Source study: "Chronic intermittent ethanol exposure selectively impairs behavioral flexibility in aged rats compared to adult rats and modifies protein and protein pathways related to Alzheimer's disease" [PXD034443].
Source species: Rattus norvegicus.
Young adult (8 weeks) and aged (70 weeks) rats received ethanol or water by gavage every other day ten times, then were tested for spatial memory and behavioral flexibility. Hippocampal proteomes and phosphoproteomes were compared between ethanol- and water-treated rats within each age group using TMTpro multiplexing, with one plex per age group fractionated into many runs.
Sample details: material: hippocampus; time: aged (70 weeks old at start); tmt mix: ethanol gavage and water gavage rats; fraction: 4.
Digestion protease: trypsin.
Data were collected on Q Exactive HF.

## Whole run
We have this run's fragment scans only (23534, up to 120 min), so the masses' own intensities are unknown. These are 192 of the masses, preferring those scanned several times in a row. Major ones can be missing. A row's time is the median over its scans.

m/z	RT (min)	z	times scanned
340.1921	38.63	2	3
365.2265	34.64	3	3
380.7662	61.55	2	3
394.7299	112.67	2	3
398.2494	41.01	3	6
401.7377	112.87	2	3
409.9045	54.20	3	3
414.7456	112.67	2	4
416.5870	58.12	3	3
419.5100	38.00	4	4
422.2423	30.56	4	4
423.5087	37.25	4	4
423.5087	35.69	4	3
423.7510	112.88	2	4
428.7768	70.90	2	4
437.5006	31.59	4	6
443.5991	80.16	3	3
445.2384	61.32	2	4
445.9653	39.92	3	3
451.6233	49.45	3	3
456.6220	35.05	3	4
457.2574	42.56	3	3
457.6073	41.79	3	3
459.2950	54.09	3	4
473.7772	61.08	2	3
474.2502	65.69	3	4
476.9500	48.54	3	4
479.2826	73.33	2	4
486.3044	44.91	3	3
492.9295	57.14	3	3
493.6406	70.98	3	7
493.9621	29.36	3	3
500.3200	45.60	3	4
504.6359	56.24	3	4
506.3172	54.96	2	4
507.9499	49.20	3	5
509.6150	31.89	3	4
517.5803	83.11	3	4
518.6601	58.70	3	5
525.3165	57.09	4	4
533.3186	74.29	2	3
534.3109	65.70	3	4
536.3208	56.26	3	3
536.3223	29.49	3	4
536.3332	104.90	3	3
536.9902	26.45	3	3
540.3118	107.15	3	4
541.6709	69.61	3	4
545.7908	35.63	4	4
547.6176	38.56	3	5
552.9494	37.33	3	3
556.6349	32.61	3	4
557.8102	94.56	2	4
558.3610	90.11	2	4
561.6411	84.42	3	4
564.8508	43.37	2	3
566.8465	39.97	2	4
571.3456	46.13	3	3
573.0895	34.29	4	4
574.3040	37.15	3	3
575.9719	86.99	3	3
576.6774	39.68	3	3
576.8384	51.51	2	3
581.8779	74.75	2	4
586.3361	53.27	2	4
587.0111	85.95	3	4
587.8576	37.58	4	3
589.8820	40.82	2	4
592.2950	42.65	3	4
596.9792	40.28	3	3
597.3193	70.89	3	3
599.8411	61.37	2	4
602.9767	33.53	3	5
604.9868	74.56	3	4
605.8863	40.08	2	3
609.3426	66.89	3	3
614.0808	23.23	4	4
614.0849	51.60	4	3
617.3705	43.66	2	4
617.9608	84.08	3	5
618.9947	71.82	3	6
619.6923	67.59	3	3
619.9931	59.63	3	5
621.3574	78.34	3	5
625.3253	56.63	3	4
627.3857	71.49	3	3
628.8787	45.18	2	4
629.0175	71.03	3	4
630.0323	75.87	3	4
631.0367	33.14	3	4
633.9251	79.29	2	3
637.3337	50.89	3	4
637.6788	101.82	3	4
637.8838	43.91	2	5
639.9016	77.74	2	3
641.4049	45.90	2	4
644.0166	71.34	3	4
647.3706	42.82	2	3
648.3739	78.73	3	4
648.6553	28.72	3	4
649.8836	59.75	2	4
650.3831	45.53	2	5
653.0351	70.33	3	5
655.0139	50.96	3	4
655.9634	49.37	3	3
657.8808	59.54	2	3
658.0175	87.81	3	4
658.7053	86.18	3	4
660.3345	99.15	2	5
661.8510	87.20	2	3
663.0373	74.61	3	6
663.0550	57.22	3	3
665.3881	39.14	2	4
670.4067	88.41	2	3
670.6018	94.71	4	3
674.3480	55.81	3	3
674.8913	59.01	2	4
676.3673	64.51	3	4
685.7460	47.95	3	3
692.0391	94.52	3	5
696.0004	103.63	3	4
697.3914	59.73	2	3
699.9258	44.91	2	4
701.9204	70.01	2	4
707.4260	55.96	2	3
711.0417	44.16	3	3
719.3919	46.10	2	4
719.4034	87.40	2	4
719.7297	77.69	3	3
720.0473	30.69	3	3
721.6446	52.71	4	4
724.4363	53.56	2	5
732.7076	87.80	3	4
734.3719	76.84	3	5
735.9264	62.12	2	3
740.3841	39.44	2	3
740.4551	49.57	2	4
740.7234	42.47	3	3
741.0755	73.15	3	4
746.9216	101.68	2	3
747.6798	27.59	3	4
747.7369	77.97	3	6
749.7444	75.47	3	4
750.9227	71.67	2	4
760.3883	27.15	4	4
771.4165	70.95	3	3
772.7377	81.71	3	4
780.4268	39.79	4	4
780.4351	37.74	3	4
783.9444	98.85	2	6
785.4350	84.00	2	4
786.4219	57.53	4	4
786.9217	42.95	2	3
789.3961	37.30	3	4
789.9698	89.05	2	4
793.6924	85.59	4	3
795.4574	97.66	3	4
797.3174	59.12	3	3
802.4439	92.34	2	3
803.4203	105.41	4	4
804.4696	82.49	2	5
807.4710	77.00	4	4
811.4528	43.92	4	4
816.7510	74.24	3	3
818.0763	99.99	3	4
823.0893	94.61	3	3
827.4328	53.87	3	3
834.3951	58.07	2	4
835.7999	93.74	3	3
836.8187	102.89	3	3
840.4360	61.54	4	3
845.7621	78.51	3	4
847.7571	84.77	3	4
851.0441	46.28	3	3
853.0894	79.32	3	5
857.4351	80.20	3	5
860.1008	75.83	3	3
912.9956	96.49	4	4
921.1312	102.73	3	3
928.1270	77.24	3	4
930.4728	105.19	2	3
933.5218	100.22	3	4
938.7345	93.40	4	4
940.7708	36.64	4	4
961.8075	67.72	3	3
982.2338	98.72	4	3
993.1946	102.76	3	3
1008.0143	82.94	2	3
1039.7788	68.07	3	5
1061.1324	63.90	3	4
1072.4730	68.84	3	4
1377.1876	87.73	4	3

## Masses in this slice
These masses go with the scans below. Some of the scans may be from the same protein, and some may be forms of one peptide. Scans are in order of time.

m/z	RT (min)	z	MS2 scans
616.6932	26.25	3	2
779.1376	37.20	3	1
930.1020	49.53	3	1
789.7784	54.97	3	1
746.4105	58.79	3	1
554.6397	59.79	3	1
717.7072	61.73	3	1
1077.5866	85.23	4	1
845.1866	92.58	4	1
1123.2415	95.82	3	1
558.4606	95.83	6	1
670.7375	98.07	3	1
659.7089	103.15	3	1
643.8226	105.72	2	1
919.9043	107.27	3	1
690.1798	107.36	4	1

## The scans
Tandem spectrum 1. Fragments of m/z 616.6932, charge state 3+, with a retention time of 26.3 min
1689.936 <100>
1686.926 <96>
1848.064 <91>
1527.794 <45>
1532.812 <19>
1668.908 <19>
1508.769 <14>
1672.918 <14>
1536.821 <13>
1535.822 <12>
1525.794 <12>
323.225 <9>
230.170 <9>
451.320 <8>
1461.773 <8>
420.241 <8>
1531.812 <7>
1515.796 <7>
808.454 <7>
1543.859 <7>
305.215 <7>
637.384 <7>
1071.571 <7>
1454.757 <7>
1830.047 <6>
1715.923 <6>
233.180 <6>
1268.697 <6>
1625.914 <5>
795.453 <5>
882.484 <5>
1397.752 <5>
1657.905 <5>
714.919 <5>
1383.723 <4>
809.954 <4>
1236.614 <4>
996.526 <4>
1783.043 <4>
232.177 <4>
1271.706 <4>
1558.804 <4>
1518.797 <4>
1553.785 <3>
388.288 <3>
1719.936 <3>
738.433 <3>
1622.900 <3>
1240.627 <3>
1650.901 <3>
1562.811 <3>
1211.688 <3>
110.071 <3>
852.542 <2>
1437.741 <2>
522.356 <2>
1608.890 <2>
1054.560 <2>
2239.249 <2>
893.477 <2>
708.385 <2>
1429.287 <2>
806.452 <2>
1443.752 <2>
Proposed peptide: (+304.21)-DK(+304.21)NSGTGEK(+304.21) (prob. 0.90)
Ions assigned: 305.215 tag ion; 420.241 b1+; 451.320 y1+; 637.384 y3+; 714.919 y8++; 738.433 y4+; 795.453 y5+; 852.542 b2+; 882.484 y6+; 996.526 y7+; 1211.688 b6+; 1397.752 b8+; 1848.064 precursor+

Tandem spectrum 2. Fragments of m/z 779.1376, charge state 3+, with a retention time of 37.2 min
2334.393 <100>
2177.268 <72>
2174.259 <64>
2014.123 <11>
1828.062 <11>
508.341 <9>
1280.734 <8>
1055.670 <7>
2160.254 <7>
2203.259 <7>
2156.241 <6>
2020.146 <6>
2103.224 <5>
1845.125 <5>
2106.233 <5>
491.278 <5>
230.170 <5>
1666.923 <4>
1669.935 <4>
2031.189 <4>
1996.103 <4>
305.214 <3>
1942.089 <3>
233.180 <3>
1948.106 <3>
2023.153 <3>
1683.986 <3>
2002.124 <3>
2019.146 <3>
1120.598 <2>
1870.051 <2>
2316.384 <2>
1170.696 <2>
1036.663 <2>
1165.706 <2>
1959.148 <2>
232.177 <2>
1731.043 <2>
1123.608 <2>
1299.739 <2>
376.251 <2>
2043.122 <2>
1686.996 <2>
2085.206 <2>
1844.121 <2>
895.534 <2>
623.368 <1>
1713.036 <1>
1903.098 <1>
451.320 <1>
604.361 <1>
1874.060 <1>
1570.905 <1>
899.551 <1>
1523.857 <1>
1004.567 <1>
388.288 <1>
Proposed peptide: (+304.21)-ADIK(+304.21)EDK(+304.21)DGK(+304.21) (prob. 0.90)
Ions assigned: 305.214 tag ion; 376.251 b1+; 451.320 y1+; 491.278 b2+; 508.341 y2+; 604.361 b3+; 623.368 y3+; 1036.663 b4+; 1055.670 y4+; 1165.706 b5+; 1170.696 y5+; 1280.734 b6+; 1299.739 y6+; 1713.036 b7+; 1828.062 b8+; 1845.125 y8+

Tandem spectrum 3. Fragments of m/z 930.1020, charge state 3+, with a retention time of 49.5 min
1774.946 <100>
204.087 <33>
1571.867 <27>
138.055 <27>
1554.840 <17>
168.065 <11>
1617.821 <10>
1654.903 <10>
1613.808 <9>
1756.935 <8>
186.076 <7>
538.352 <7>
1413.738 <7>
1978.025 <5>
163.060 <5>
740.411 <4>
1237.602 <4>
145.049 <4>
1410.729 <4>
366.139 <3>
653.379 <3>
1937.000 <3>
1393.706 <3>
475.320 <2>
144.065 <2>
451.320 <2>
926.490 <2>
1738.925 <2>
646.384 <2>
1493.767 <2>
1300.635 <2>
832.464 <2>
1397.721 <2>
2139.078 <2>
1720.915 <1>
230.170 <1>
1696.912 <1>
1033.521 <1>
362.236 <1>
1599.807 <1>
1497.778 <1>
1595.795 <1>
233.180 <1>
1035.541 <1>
Proposed peptide: (+304.21)-GIGN(+1216.42)WSDSK(+304.21) (prob. 0.90)
Ions assigned: 138.055 oxonium HexNAc fragment; 144.065 oxonium HexNAc fragment; 168.065 oxonium HexNAc-2H2O; 186.076 oxonium HexNAc-H2O; 204.087 oxonium HexNAc; 362.236 b1+; 366.139 oxonium HexHexNAc; 451.320 y1+; 475.320 b2+; 538.352 y2+; 646.384 b4+; 653.379 y3+; 740.411 y4+; 832.464 b5+; 926.490 y5+; 1571.867 Y0+; 1774.946 Y1+; 1978.025 Y2+

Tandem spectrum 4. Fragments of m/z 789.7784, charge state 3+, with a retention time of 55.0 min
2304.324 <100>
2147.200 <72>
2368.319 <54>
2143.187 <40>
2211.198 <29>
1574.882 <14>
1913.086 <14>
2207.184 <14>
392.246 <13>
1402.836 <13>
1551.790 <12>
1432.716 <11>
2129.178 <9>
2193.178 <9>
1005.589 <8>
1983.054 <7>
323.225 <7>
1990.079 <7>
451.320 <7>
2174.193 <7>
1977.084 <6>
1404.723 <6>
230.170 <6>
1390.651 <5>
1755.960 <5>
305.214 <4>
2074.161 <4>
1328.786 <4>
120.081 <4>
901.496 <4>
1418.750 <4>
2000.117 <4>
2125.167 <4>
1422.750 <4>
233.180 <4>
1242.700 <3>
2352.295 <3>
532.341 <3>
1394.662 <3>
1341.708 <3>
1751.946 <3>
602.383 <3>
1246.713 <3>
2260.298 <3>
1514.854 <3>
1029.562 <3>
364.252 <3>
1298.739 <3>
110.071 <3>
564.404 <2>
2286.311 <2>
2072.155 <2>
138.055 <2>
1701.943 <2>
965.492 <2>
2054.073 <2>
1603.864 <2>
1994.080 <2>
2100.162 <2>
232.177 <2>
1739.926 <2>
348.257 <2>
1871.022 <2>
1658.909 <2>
Proposed peptide: (+304.21)-SPLTM(+15.99)DQIRPNTELK(+304.21) (prob. 0.90)
Ions assigned: 305.214 tag ion; 364.252 a1+; 392.246 b1+; 451.320 y1+; 564.404 y2+; 602.383 b3+; 901.496 b6-CH4SO+; 965.492 b6+; 1005.589 y6+; 1298.739 b9-CH4SO+; 1402.836 y9+; 1701.943 y12-CH4SO+; 1739.926 b13-CH4SO+

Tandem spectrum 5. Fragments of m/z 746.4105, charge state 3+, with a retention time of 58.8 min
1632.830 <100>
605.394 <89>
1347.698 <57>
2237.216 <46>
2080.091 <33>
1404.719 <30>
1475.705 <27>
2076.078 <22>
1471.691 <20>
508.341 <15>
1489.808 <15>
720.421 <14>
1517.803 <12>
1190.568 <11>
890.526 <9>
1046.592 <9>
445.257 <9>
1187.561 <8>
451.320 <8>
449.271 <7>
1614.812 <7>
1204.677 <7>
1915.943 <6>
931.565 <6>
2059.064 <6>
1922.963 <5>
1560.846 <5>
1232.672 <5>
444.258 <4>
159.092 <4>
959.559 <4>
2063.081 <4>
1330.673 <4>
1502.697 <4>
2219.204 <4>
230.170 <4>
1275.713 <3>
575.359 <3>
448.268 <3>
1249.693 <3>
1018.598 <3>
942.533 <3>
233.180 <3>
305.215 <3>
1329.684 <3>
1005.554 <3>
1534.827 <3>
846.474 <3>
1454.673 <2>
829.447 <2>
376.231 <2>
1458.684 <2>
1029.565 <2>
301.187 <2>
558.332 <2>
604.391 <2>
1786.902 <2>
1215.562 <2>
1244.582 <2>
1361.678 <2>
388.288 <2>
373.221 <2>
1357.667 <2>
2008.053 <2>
Proposed peptide: (+304.21)-NRPSSISWDGLDPGK(+304.21) (prob. 0.99)
Ions assigned: 159.092 imm. W; 305.215 tag ion; 451.320 y1+; 508.341 y2+; 558.332 b2-NH3+; 575.359 b2+; 605.394 y3+; 720.421 y4+; 829.447 b5-NH3+; 846.474 b5+; 890.526 y6+; 931.565 a6+; 942.533 b6-NH3+; 959.559 b6+; 1005.554 y7+; 1018.598 a7+; 1029.565 b7-NH3+; 1046.592 b7+; 1204.677 a8+; 1232.672 b8+; 1329.684 b9-H2O+; 1330.673 b9-NH3+; 1347.698 b9+; 1404.719 b10+; 1489.808 a11+; 1517.803 b11+; 1614.812 b12-H2O+; 1632.830 b12+; 1786.902 b14+; 2237.216 precursor+

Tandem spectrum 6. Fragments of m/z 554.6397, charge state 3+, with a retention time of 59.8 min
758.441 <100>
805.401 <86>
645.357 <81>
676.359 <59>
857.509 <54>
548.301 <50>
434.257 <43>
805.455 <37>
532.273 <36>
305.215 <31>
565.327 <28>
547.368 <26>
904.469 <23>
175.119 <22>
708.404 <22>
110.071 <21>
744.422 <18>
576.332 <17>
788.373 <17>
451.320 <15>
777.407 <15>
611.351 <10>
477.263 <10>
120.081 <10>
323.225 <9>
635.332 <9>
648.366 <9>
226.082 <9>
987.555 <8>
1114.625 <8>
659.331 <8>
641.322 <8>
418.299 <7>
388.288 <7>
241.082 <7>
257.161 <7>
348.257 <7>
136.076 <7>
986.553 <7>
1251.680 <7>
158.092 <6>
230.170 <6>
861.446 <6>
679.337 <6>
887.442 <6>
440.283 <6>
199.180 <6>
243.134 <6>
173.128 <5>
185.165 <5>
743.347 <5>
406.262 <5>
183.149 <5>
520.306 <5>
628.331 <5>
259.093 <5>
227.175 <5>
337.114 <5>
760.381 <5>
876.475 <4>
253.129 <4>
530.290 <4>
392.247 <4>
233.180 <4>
Proposed peptide: (+304.21)-ENQEVILEEVR (prob. 0.99)
Ions assigned: 158.092 y1-NH3+; 175.119 y1+; 199.180 IL-CO internal; 227.175 IL internal; 241.082 EE-H2O internal; 243.134 LE internal; 257.161 y2-NH3+; 259.093 EE internal; 305.215 tag ion; 406.262 a1+; 434.257 b1+; 520.306 a2+; 530.290 b2-H2O+; 532.273 y4+; 548.301 b2+; 628.331 y5-NH3+; 645.357 y5+; 648.366 a3+; 659.331 b3-NH3+; 676.359 b3+; 758.441 y6+; 777.407 a4+; 788.373 b4-NH3+; 805.401 b4+; 857.509 y7+; 876.475 a5+; 887.442 b5-NH3+; 904.469 b5+; 986.553 y8+; 987.555 y8+ isotope

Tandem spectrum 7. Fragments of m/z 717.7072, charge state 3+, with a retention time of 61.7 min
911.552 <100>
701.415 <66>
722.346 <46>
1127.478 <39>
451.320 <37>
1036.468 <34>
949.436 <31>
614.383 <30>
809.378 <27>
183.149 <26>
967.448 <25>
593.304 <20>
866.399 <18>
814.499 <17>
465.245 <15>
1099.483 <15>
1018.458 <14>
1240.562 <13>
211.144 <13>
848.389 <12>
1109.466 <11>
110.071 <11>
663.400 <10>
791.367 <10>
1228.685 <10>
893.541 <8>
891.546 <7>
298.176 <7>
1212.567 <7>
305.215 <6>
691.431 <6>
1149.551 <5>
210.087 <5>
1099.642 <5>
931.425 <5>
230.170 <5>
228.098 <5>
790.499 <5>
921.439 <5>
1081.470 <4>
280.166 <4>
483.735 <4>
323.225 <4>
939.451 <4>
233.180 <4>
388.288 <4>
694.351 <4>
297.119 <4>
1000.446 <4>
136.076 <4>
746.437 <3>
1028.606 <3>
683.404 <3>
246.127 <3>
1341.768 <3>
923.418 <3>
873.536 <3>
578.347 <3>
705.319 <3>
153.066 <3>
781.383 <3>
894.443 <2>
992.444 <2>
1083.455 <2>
Proposed peptide: (+304.21)-C(+57.02)QESGTC(+57.02)IPLSYK(+304.21) (prob. 0.99)
Ions assigned: 136.076 imm. Y; 183.149 IP-CO internal; 211.144 IP internal; 280.166 PLS-H2O internal; 298.176 PLS internal; 305.215 tag ion; 451.320 y1+; 465.245 b1+; 593.304 b2+; 614.383 y2+; 683.404 y3-H2O+; 694.351 a3+; 701.415 y3+; 705.319 b3-NH3+; 722.346 b3+; 781.383 a4+; 791.367 b4-H2O+; 809.378 b4+; 814.499 y4+; 848.389 b5-H2O+; 866.399 b5+; 893.541 y5-H2O+; 911.552 y5+; 939.451 a6+; 949.436 b6-H2O+; 967.448 b6+; 1099.483 a7+; 1109.466 b7-H2O+; 1127.478 b7+; 1212.567 a8+; 1240.562 b8+

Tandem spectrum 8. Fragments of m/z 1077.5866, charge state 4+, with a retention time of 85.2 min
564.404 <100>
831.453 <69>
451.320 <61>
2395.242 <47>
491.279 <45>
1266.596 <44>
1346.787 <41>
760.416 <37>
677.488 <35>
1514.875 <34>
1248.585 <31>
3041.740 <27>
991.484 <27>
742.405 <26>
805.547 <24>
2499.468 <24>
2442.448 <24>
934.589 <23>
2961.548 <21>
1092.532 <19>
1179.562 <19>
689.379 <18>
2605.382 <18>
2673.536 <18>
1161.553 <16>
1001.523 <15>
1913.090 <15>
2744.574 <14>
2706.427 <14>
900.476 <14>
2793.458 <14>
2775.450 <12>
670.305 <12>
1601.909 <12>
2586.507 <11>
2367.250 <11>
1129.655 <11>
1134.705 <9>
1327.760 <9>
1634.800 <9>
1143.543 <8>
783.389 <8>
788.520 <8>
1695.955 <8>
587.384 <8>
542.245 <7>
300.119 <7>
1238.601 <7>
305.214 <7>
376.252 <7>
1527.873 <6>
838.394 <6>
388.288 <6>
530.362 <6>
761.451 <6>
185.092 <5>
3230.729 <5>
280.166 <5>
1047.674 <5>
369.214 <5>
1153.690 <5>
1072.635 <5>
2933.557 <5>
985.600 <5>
Proposed peptide: (+304.21)-ADPTAAC(+57.02)TSSPSLASSGPK(+304.21)PLTSPAPDSLEQILK(+304.21) (prob. 0.99)
Ions assigned: 185.092 SP internal; 300.119 PDS internal; 305.214 tag ion; 369.214 PSLA internal; 376.252 b1+; 451.320 y1+; 491.279 b2+; 530.362 PK(+304.21) internal; 542.245 PDSLE internal; 564.404 y2+; 587.384 GPK(+304.21) internal; 670.305 PDSLEQ internal; 677.488 y3+; 689.379 b4+; 742.405 b5-H2O+; 760.416 b5+; 788.520 y4-NH3+; 805.547 y4+; 831.453 b6+; 934.589 y5+; 991.484 b7+; 1047.674 y6+; 1092.532 b8+; 1134.705 y7+; 1161.553 b9-H2O+; 1179.562 b9+; 1238.601 a10+; 1248.585 b10-H2O+; 1266.596 b10+; 1346.787 y9+; 1514.875 y11+; 1601.909 y12+; 1634.800 b14+; 1913.090 y15+; 2367.250 a19+; 2395.242 b19+; 2442.448 y17+; 2499.468 y18+; 2586.507 y19+; 2605.382 b21+; 2673.536 y20+; 2706.427 b22+; 2744.574 y21+; 2775.450 b23-H2O+; 2793.458 b23+; 2933.557 a25+; 2961.548 b25+; 3041.740 y24+

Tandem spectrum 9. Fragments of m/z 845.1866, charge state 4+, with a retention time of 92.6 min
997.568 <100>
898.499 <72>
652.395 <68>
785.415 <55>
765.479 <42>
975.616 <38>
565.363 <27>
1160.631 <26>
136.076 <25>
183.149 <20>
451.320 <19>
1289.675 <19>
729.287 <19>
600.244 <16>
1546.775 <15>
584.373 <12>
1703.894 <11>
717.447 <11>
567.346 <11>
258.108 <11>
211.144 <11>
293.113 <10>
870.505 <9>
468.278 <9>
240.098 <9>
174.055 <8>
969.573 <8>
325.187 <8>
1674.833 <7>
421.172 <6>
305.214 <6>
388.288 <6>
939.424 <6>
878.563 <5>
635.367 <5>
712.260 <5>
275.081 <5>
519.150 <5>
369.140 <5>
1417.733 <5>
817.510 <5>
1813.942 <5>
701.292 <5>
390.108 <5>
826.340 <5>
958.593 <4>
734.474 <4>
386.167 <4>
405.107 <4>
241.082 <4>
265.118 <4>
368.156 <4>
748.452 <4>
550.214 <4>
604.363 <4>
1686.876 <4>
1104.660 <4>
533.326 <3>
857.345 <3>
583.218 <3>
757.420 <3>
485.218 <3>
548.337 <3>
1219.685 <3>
Proposed peptide: (+304.21)-YVW(+31.99)LVYEQEQPLNC(+57.02)DEPILSNK(+304.21) (prob. 0.90)
Ions assigned: 136.076 imm. Y; 183.149 PL-CO internal; 211.144 PL internal; 240.098 EQ-H2O internal; 258.108 EQ internal; 265.118 YE-CO internal; 275.081 NC(+57.02) internal; 293.113 YE internal; 305.214 tag ion; 325.187 PLN internal; 368.156 QEQ-H2O internal; 386.167 QEQ internal; 390.108 NC(+57.02)D internal; 405.107 C(+57.02)DE internal; 421.172 YEQ internal; 451.320 y1+; 468.278 b1+; 485.218 PLNC(+57.02) internal; 519.150 NC(+57.02)DE internal; 548.337 y2-NH3+; 550.214 YEQE internal; 565.363 y2+; 567.346 b2+; 600.244 PLNC(+57.02)D internal; 635.367 y3-NH3+; 652.395 y3+; 729.287 PLNC(+57.02)DE internal; 748.452 y4-NH3+; 757.420 a3+; 765.479 y4+; 785.415 b3+; 870.505 a4+; 878.563 y5+; 898.499 b4+; 958.593 y6-NH3+; 969.573 a5+; 975.616 y6+; 997.568 b5+; 1104.660 y7+; 1160.631 b6+; 1219.685 y8+; 1289.675 b7+; 1417.733 b8+; 1546.775 b9+; 1674.833 b10+; 1686.876 y12-NH3+; 1703.894 y12+; 1813.942 y13-H2O+

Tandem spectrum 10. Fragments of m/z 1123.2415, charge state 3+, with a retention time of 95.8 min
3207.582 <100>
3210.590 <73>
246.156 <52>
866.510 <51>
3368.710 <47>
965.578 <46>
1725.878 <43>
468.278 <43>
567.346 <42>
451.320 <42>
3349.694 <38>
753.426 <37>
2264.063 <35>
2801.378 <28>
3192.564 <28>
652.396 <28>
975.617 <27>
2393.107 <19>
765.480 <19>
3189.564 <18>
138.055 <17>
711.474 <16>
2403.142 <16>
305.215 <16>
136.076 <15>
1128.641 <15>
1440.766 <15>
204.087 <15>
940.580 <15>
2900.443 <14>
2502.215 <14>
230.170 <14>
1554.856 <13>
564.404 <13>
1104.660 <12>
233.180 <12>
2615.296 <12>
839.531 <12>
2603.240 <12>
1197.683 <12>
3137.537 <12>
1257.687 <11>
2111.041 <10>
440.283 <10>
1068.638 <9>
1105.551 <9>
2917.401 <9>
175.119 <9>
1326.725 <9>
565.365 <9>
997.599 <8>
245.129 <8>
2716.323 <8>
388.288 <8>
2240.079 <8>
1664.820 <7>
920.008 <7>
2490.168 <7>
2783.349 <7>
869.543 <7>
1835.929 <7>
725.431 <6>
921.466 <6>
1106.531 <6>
Against scan 9, the neutral mass is about 10.01 Da lighter. Recurring here: that scan's b1+, b2+, y1+, y2+, y3+, y4+, y6+ and y7+.
Proposed peptide: (+304.21)-YVWLVYEQEQPLNC(+57.02)DEPILSNK(+304.21) + a sodium ion in place of a proton (+21.982 Da) (site open) (prob. 0.90)
Ions assigned: 136.076 imm. Y; 305.215 tag ion; 440.283 a1+; 451.320 y1+; 468.278 b1+; 565.365 y2+; 567.346 b2+; 652.396 y3+; 725.431 a3+; 753.426 b3+; 765.480 y4+; 866.510 b4+; 965.578 b5+; 975.617 y6+; 1104.660 y7+; 1128.641 b6+; 1257.687 b7+; 1725.878 y12+; 2111.041 y15+; 2240.079 y16+; 2264.063 b15+; 2393.107 b16+; 2403.142 y17+; 2490.168 b17+; 2502.215 y18+; 2603.240 b18+; 2615.296 y19+; 2716.323 b19+; 2783.349 y20-H2O+; 2801.378 y20+; 2900.443 y21+; 2917.401 b21+

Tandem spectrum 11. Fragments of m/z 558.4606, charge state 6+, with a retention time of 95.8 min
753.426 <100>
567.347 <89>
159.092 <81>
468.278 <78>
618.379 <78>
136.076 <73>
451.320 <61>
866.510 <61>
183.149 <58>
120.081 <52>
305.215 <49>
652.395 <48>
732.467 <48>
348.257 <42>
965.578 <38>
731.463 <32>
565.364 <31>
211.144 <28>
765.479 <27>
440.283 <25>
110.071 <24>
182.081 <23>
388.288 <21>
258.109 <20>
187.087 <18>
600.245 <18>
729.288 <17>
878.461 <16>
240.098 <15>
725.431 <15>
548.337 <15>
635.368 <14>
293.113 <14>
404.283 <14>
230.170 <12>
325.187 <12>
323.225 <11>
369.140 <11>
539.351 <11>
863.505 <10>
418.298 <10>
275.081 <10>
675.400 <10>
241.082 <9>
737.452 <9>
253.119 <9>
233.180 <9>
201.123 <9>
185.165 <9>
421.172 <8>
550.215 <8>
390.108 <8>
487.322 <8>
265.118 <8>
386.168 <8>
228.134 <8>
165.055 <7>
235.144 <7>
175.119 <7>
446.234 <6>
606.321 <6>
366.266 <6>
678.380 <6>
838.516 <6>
Relative to scan 10, this peptide measures about 21.98 Da lighter. The peaks in common include scan 10's b2+, b3+, b4+, b5+, y1+, y2+, y3+ and y4+.
Proposed peptide: (+304.21)-YVWLVYEQEQPLNC(+57.02)DEPILSNK(+304.21) (prob. 0.90)
Ions assigned: 136.076 imm. Y; 159.092 imm. W; 183.149 PL-CO internal; 201.123 LS internal; 211.144 PL internal; 228.134 LN internal; 240.098 EQ-H2O internal; 258.109 EQ internal; 265.118 YE-CO internal; 275.081 NC(+57.02) internal; 293.113 YE internal; 305.215 tag ion; 325.187 PLN internal; 386.168 QEQ internal; 390.108 NC(+57.02)D internal; 421.172 YEQ internal; 440.283 a1+; 451.320 y1+; 468.278 b1+; 539.351 a2+; 548.337 y2-NH3+; 550.215 YEQE internal; 565.364 y2+; 567.347 b2+; 600.245 PLNC(+57.02)D internal; 635.368 y3-NH3+; 652.395 y3+; 725.431 a3+; 729.288 PLNC(+57.02)DE internal; 753.426 b3+; 765.479 y4+; 838.516 a4+; 866.510 b4+; 965.578 b5+

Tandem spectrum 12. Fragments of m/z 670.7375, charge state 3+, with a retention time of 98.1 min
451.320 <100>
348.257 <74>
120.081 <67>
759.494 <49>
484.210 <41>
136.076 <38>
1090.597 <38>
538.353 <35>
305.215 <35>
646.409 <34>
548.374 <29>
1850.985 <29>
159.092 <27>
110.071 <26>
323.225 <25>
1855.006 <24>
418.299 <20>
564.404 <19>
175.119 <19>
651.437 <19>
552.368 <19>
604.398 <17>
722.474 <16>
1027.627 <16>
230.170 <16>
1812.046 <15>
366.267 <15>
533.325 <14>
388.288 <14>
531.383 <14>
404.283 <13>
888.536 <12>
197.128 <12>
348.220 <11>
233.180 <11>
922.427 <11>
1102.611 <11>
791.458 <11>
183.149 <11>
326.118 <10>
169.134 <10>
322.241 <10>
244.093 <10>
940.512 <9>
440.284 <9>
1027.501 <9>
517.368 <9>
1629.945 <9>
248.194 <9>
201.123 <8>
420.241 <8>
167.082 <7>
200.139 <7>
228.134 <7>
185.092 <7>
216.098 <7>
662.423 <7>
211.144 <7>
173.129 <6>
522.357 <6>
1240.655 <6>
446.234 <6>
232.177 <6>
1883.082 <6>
Proposed peptide: (+304.21)-LDLIESDVVALSK(+304.21) (prob. 0.99)
Ions assigned: 305.215 tag ion; 418.299 b1+; 451.320 y1+; 533.325 b2+; 538.353 y2+; 646.409 b3+; 651.437 y3+; 722.474 y4+; 759.494 b4+; 888.536 b5+; 1090.597 b7+

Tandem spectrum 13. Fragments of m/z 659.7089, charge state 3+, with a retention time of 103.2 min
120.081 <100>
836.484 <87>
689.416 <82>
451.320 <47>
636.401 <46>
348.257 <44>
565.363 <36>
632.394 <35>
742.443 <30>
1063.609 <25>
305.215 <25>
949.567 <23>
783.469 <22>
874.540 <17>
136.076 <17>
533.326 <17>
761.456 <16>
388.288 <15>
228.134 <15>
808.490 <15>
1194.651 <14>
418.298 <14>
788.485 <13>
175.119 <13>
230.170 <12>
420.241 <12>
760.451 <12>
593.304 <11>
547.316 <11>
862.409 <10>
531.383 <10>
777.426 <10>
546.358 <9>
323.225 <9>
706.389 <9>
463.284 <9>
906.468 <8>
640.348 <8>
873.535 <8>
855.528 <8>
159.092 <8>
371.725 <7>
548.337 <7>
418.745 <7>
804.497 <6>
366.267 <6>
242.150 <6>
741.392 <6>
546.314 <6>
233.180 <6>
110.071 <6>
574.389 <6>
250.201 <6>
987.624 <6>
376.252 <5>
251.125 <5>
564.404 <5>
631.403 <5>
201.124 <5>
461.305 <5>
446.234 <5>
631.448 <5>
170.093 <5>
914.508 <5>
Proposed peptide: (+304.21)-DLVGFLNMFANK(+304.21) (prob. 0.99)
Ions assigned: 120.081 imm. F; 228.134 LN internal; 305.215 tag ion; 420.241 b1+; 451.320 y1+; 533.326 b2+; 548.337 y2-NH3+; 565.363 y2+; 632.394 b3+; 636.401 y3+; 689.416 b4+; 783.469 y4+; 808.490 a5+; 836.484 b5+; 914.508 y5+; 949.567 b6+; 1063.609 b7+; 1194.651 b8+

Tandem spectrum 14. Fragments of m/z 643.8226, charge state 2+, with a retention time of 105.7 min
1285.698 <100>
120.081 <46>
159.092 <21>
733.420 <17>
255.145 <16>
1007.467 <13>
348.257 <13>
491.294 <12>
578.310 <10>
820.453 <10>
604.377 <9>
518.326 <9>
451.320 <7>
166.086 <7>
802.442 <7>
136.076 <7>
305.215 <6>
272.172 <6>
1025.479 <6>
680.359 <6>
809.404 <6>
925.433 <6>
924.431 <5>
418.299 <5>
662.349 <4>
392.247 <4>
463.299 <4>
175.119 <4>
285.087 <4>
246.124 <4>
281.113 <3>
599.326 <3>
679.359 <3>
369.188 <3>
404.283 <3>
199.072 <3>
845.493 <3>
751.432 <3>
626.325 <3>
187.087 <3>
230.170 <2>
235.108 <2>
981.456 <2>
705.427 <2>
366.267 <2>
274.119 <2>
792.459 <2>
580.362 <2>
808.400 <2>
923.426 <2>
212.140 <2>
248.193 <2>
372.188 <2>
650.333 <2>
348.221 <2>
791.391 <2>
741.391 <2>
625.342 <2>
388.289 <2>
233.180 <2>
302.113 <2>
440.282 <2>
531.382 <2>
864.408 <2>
Proposed peptide: (+304.21)-WLESWDF (prob. 0.98)
Ions assigned: 120.081 imm. F; 159.092 imm. W; 166.086 y1+; 281.113 y2+; 305.215 tag ion; 463.299 a1+; 491.294 b1+; 604.377 b2+; 705.427 a3+; 733.420 b3+; 792.459 a4+; 802.442 b4-H2O+; 820.453 b4+

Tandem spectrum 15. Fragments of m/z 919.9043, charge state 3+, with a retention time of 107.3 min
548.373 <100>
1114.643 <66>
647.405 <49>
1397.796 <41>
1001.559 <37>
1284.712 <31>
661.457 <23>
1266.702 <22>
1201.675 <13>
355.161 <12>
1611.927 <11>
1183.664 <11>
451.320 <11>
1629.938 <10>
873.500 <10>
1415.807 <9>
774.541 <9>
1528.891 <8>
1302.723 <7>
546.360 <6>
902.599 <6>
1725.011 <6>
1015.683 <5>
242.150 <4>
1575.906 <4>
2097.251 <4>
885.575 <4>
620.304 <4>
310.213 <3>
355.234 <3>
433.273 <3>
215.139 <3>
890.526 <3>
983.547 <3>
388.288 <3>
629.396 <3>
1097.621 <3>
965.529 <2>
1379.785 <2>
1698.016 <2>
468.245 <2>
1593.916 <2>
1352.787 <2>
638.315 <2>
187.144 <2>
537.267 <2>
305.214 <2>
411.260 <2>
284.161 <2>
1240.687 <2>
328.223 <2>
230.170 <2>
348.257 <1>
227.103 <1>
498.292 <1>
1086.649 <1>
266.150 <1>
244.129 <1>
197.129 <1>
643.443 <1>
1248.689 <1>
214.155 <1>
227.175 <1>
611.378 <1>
Proposed peptide: (+304.21)-QLTPEQLSTLLTLLQLLPK(+304.21) (prob. 0.99)
Ions assigned: 187.144 LT-CO internal; 197.129 LT-H2O internal; 214.155 QL-CO internal; 215.139 LT internal; 227.103 PE internal; 227.175 LL internal; 242.150 QL internal; 305.214 tag ion; 310.213 TLL-H2O internal; 328.223 TLL internal; 355.161 PEQ internal; 355.234 LLQ internal; 433.273 b1+; 451.320 y1+; 468.245 PEQL internal; 546.360 b2+; 548.373 y2+; 629.396 b3-H2O+; 643.443 y3-H2O+; 647.405 b3+; 661.457 y3+; 774.541 y4+; 873.500 b5+; 885.575 y5-NH3+; 902.599 y5+; 983.547 b6-H2O+; 1001.559 b6+; 1015.683 y6+; 1086.649 a7+; 1097.621 b7-NH3+; 1114.643 b7+; 1183.664 b8-H2O+; 1201.675 b8+; 1284.712 b9-H2O+; 1302.723 b9+; 1397.796 b10-H2O+; 1415.807 b10+; 1528.891 b11+; 1611.927 b12-H2O+; 1629.938 b12+; 1725.011 b13-H2O+; 2097.251 b16+

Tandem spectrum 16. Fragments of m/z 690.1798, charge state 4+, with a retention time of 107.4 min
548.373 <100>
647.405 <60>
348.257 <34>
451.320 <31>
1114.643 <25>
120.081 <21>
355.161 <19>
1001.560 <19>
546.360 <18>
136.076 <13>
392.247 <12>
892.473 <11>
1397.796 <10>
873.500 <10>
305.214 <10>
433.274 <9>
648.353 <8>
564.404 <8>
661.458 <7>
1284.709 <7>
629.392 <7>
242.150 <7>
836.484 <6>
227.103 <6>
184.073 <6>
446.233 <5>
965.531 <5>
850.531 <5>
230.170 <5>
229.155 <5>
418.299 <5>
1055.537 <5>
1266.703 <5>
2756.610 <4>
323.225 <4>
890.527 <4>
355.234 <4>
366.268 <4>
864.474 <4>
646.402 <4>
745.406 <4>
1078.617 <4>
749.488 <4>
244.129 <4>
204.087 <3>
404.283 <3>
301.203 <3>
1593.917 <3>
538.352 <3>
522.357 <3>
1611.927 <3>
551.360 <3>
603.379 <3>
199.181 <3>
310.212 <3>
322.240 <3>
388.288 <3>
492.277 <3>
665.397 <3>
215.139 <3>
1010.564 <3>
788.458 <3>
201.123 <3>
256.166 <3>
The same neutral mass as scan 15, at another charge and at about the same time. The peaks in common include scan 15's b2+, b3+, b5+, b6+, b7+, y1+, y2+ and y3+.
Proposed peptide: (+304.21)-QLTPEQLSTLLTLLQLLPK(+304.21) (prob. 0.99)
Ions assigned: 201.123 LS internal; 215.139 LT internal; 227.103 PE internal; 242.150 QL internal; 305.214 tag ion; 355.161 PEQ internal; 355.234 LLQ internal; 433.274 b1+; 451.320 y1+; 546.360 b2+; 548.373 y2+; 629.392 b3-H2O+; 647.405 b3+; 661.458 y3+; 873.500 b5+; 1001.560 b6+; 1114.643 b7+; 1284.709 b9-H2O+; 1397.796 b10-H2O+; 1611.927 b12-H2O+

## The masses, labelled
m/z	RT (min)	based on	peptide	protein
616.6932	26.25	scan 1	(+304.21)-DK(+304.21)NSGTGEK(+304.21)	Myef2
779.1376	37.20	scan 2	(+304.21)-ADIK(+304.21)EDK(+304.21)DGK(+304.21)	Myef2
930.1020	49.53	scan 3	(+304.21)-GIGN(+1216.42)WSDSK(+304.21)	Sorl1
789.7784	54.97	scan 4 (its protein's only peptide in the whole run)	(+304.21)-SPLTM(+15.99)DQIRPNTELK(+304.21)	Ube4a (rests on one peptide)
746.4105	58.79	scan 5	(+304.21)-NRPSSISWDGLDPGK(+304.21)	Pebp1
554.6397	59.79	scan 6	(+304.21)-ENQEVILEEVR	Sorl1
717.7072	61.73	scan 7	(+304.21)-C(+57.02)QESGTC(+57.02)IPLSYK(+304.21)	Sorl1
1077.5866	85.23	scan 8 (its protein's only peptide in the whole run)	(+304.21)-ADPTAAC(+57.02)TSSPSLASSGPK(+304.21)PLTSPAPDSLEQILK(+304.21)	Ripor1 (rests on one peptide)
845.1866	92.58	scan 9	(+304.21)-YVW(+31.99)LVYEQEQPLNC(+57.02)DEPILSNK(+304.21)	Pebp1
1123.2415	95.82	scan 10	(+304.21)-YVWLVYEQEQPLNC(+57.02)DEPILSNK(+304.21) with a sodium ion in place of a proton (+21.982 Da); the site is not settled	Pebp1
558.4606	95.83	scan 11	(+304.21)-YVWLVYEQEQPLNC(+57.02)DEPILSNK(+304.21)	Pebp1
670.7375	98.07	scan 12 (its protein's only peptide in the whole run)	(+304.21)-LDLIESDVVALSK(+304.21)	Efcab14 (rests on one peptide)
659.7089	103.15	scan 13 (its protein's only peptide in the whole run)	(+304.21)-DLVGFLNMFANK(+304.21)	Hecw2 (rests on one peptide)
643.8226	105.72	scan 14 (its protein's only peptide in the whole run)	(+304.21)-WLESWDF	Pomt2 (rests on one peptide)
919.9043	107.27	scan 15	(+304.21)-QLTPEQLSTLLTLLQLLPK(+304.21)	Ptprn
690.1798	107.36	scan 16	(+304.21)-QLTPEQLSTLLTLLQLLPK(+304.21)	Ptprn

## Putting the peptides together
- Scans 1 and 2: 2 peptides of Myelin expression factor 2 (Myef2, A0A0G2K402). These scans cover residues 77-85 and 253-262 of its 591 residues.
- Scans 3, 6 and 7: 3 peptides of Sortilin-related receptor (Sorl1, P0DSP1). These scans cover residues 288-298, 1125-1137 and 1730-1738 of its 2215 residues.
- Scans 5, 9, 10 and 11: 2 peptides of Phosphatidylethanolamine-binding protein 1 (Pebp1, P31044). These scans cover residues 48-62 and 120-141 of its 187 residues.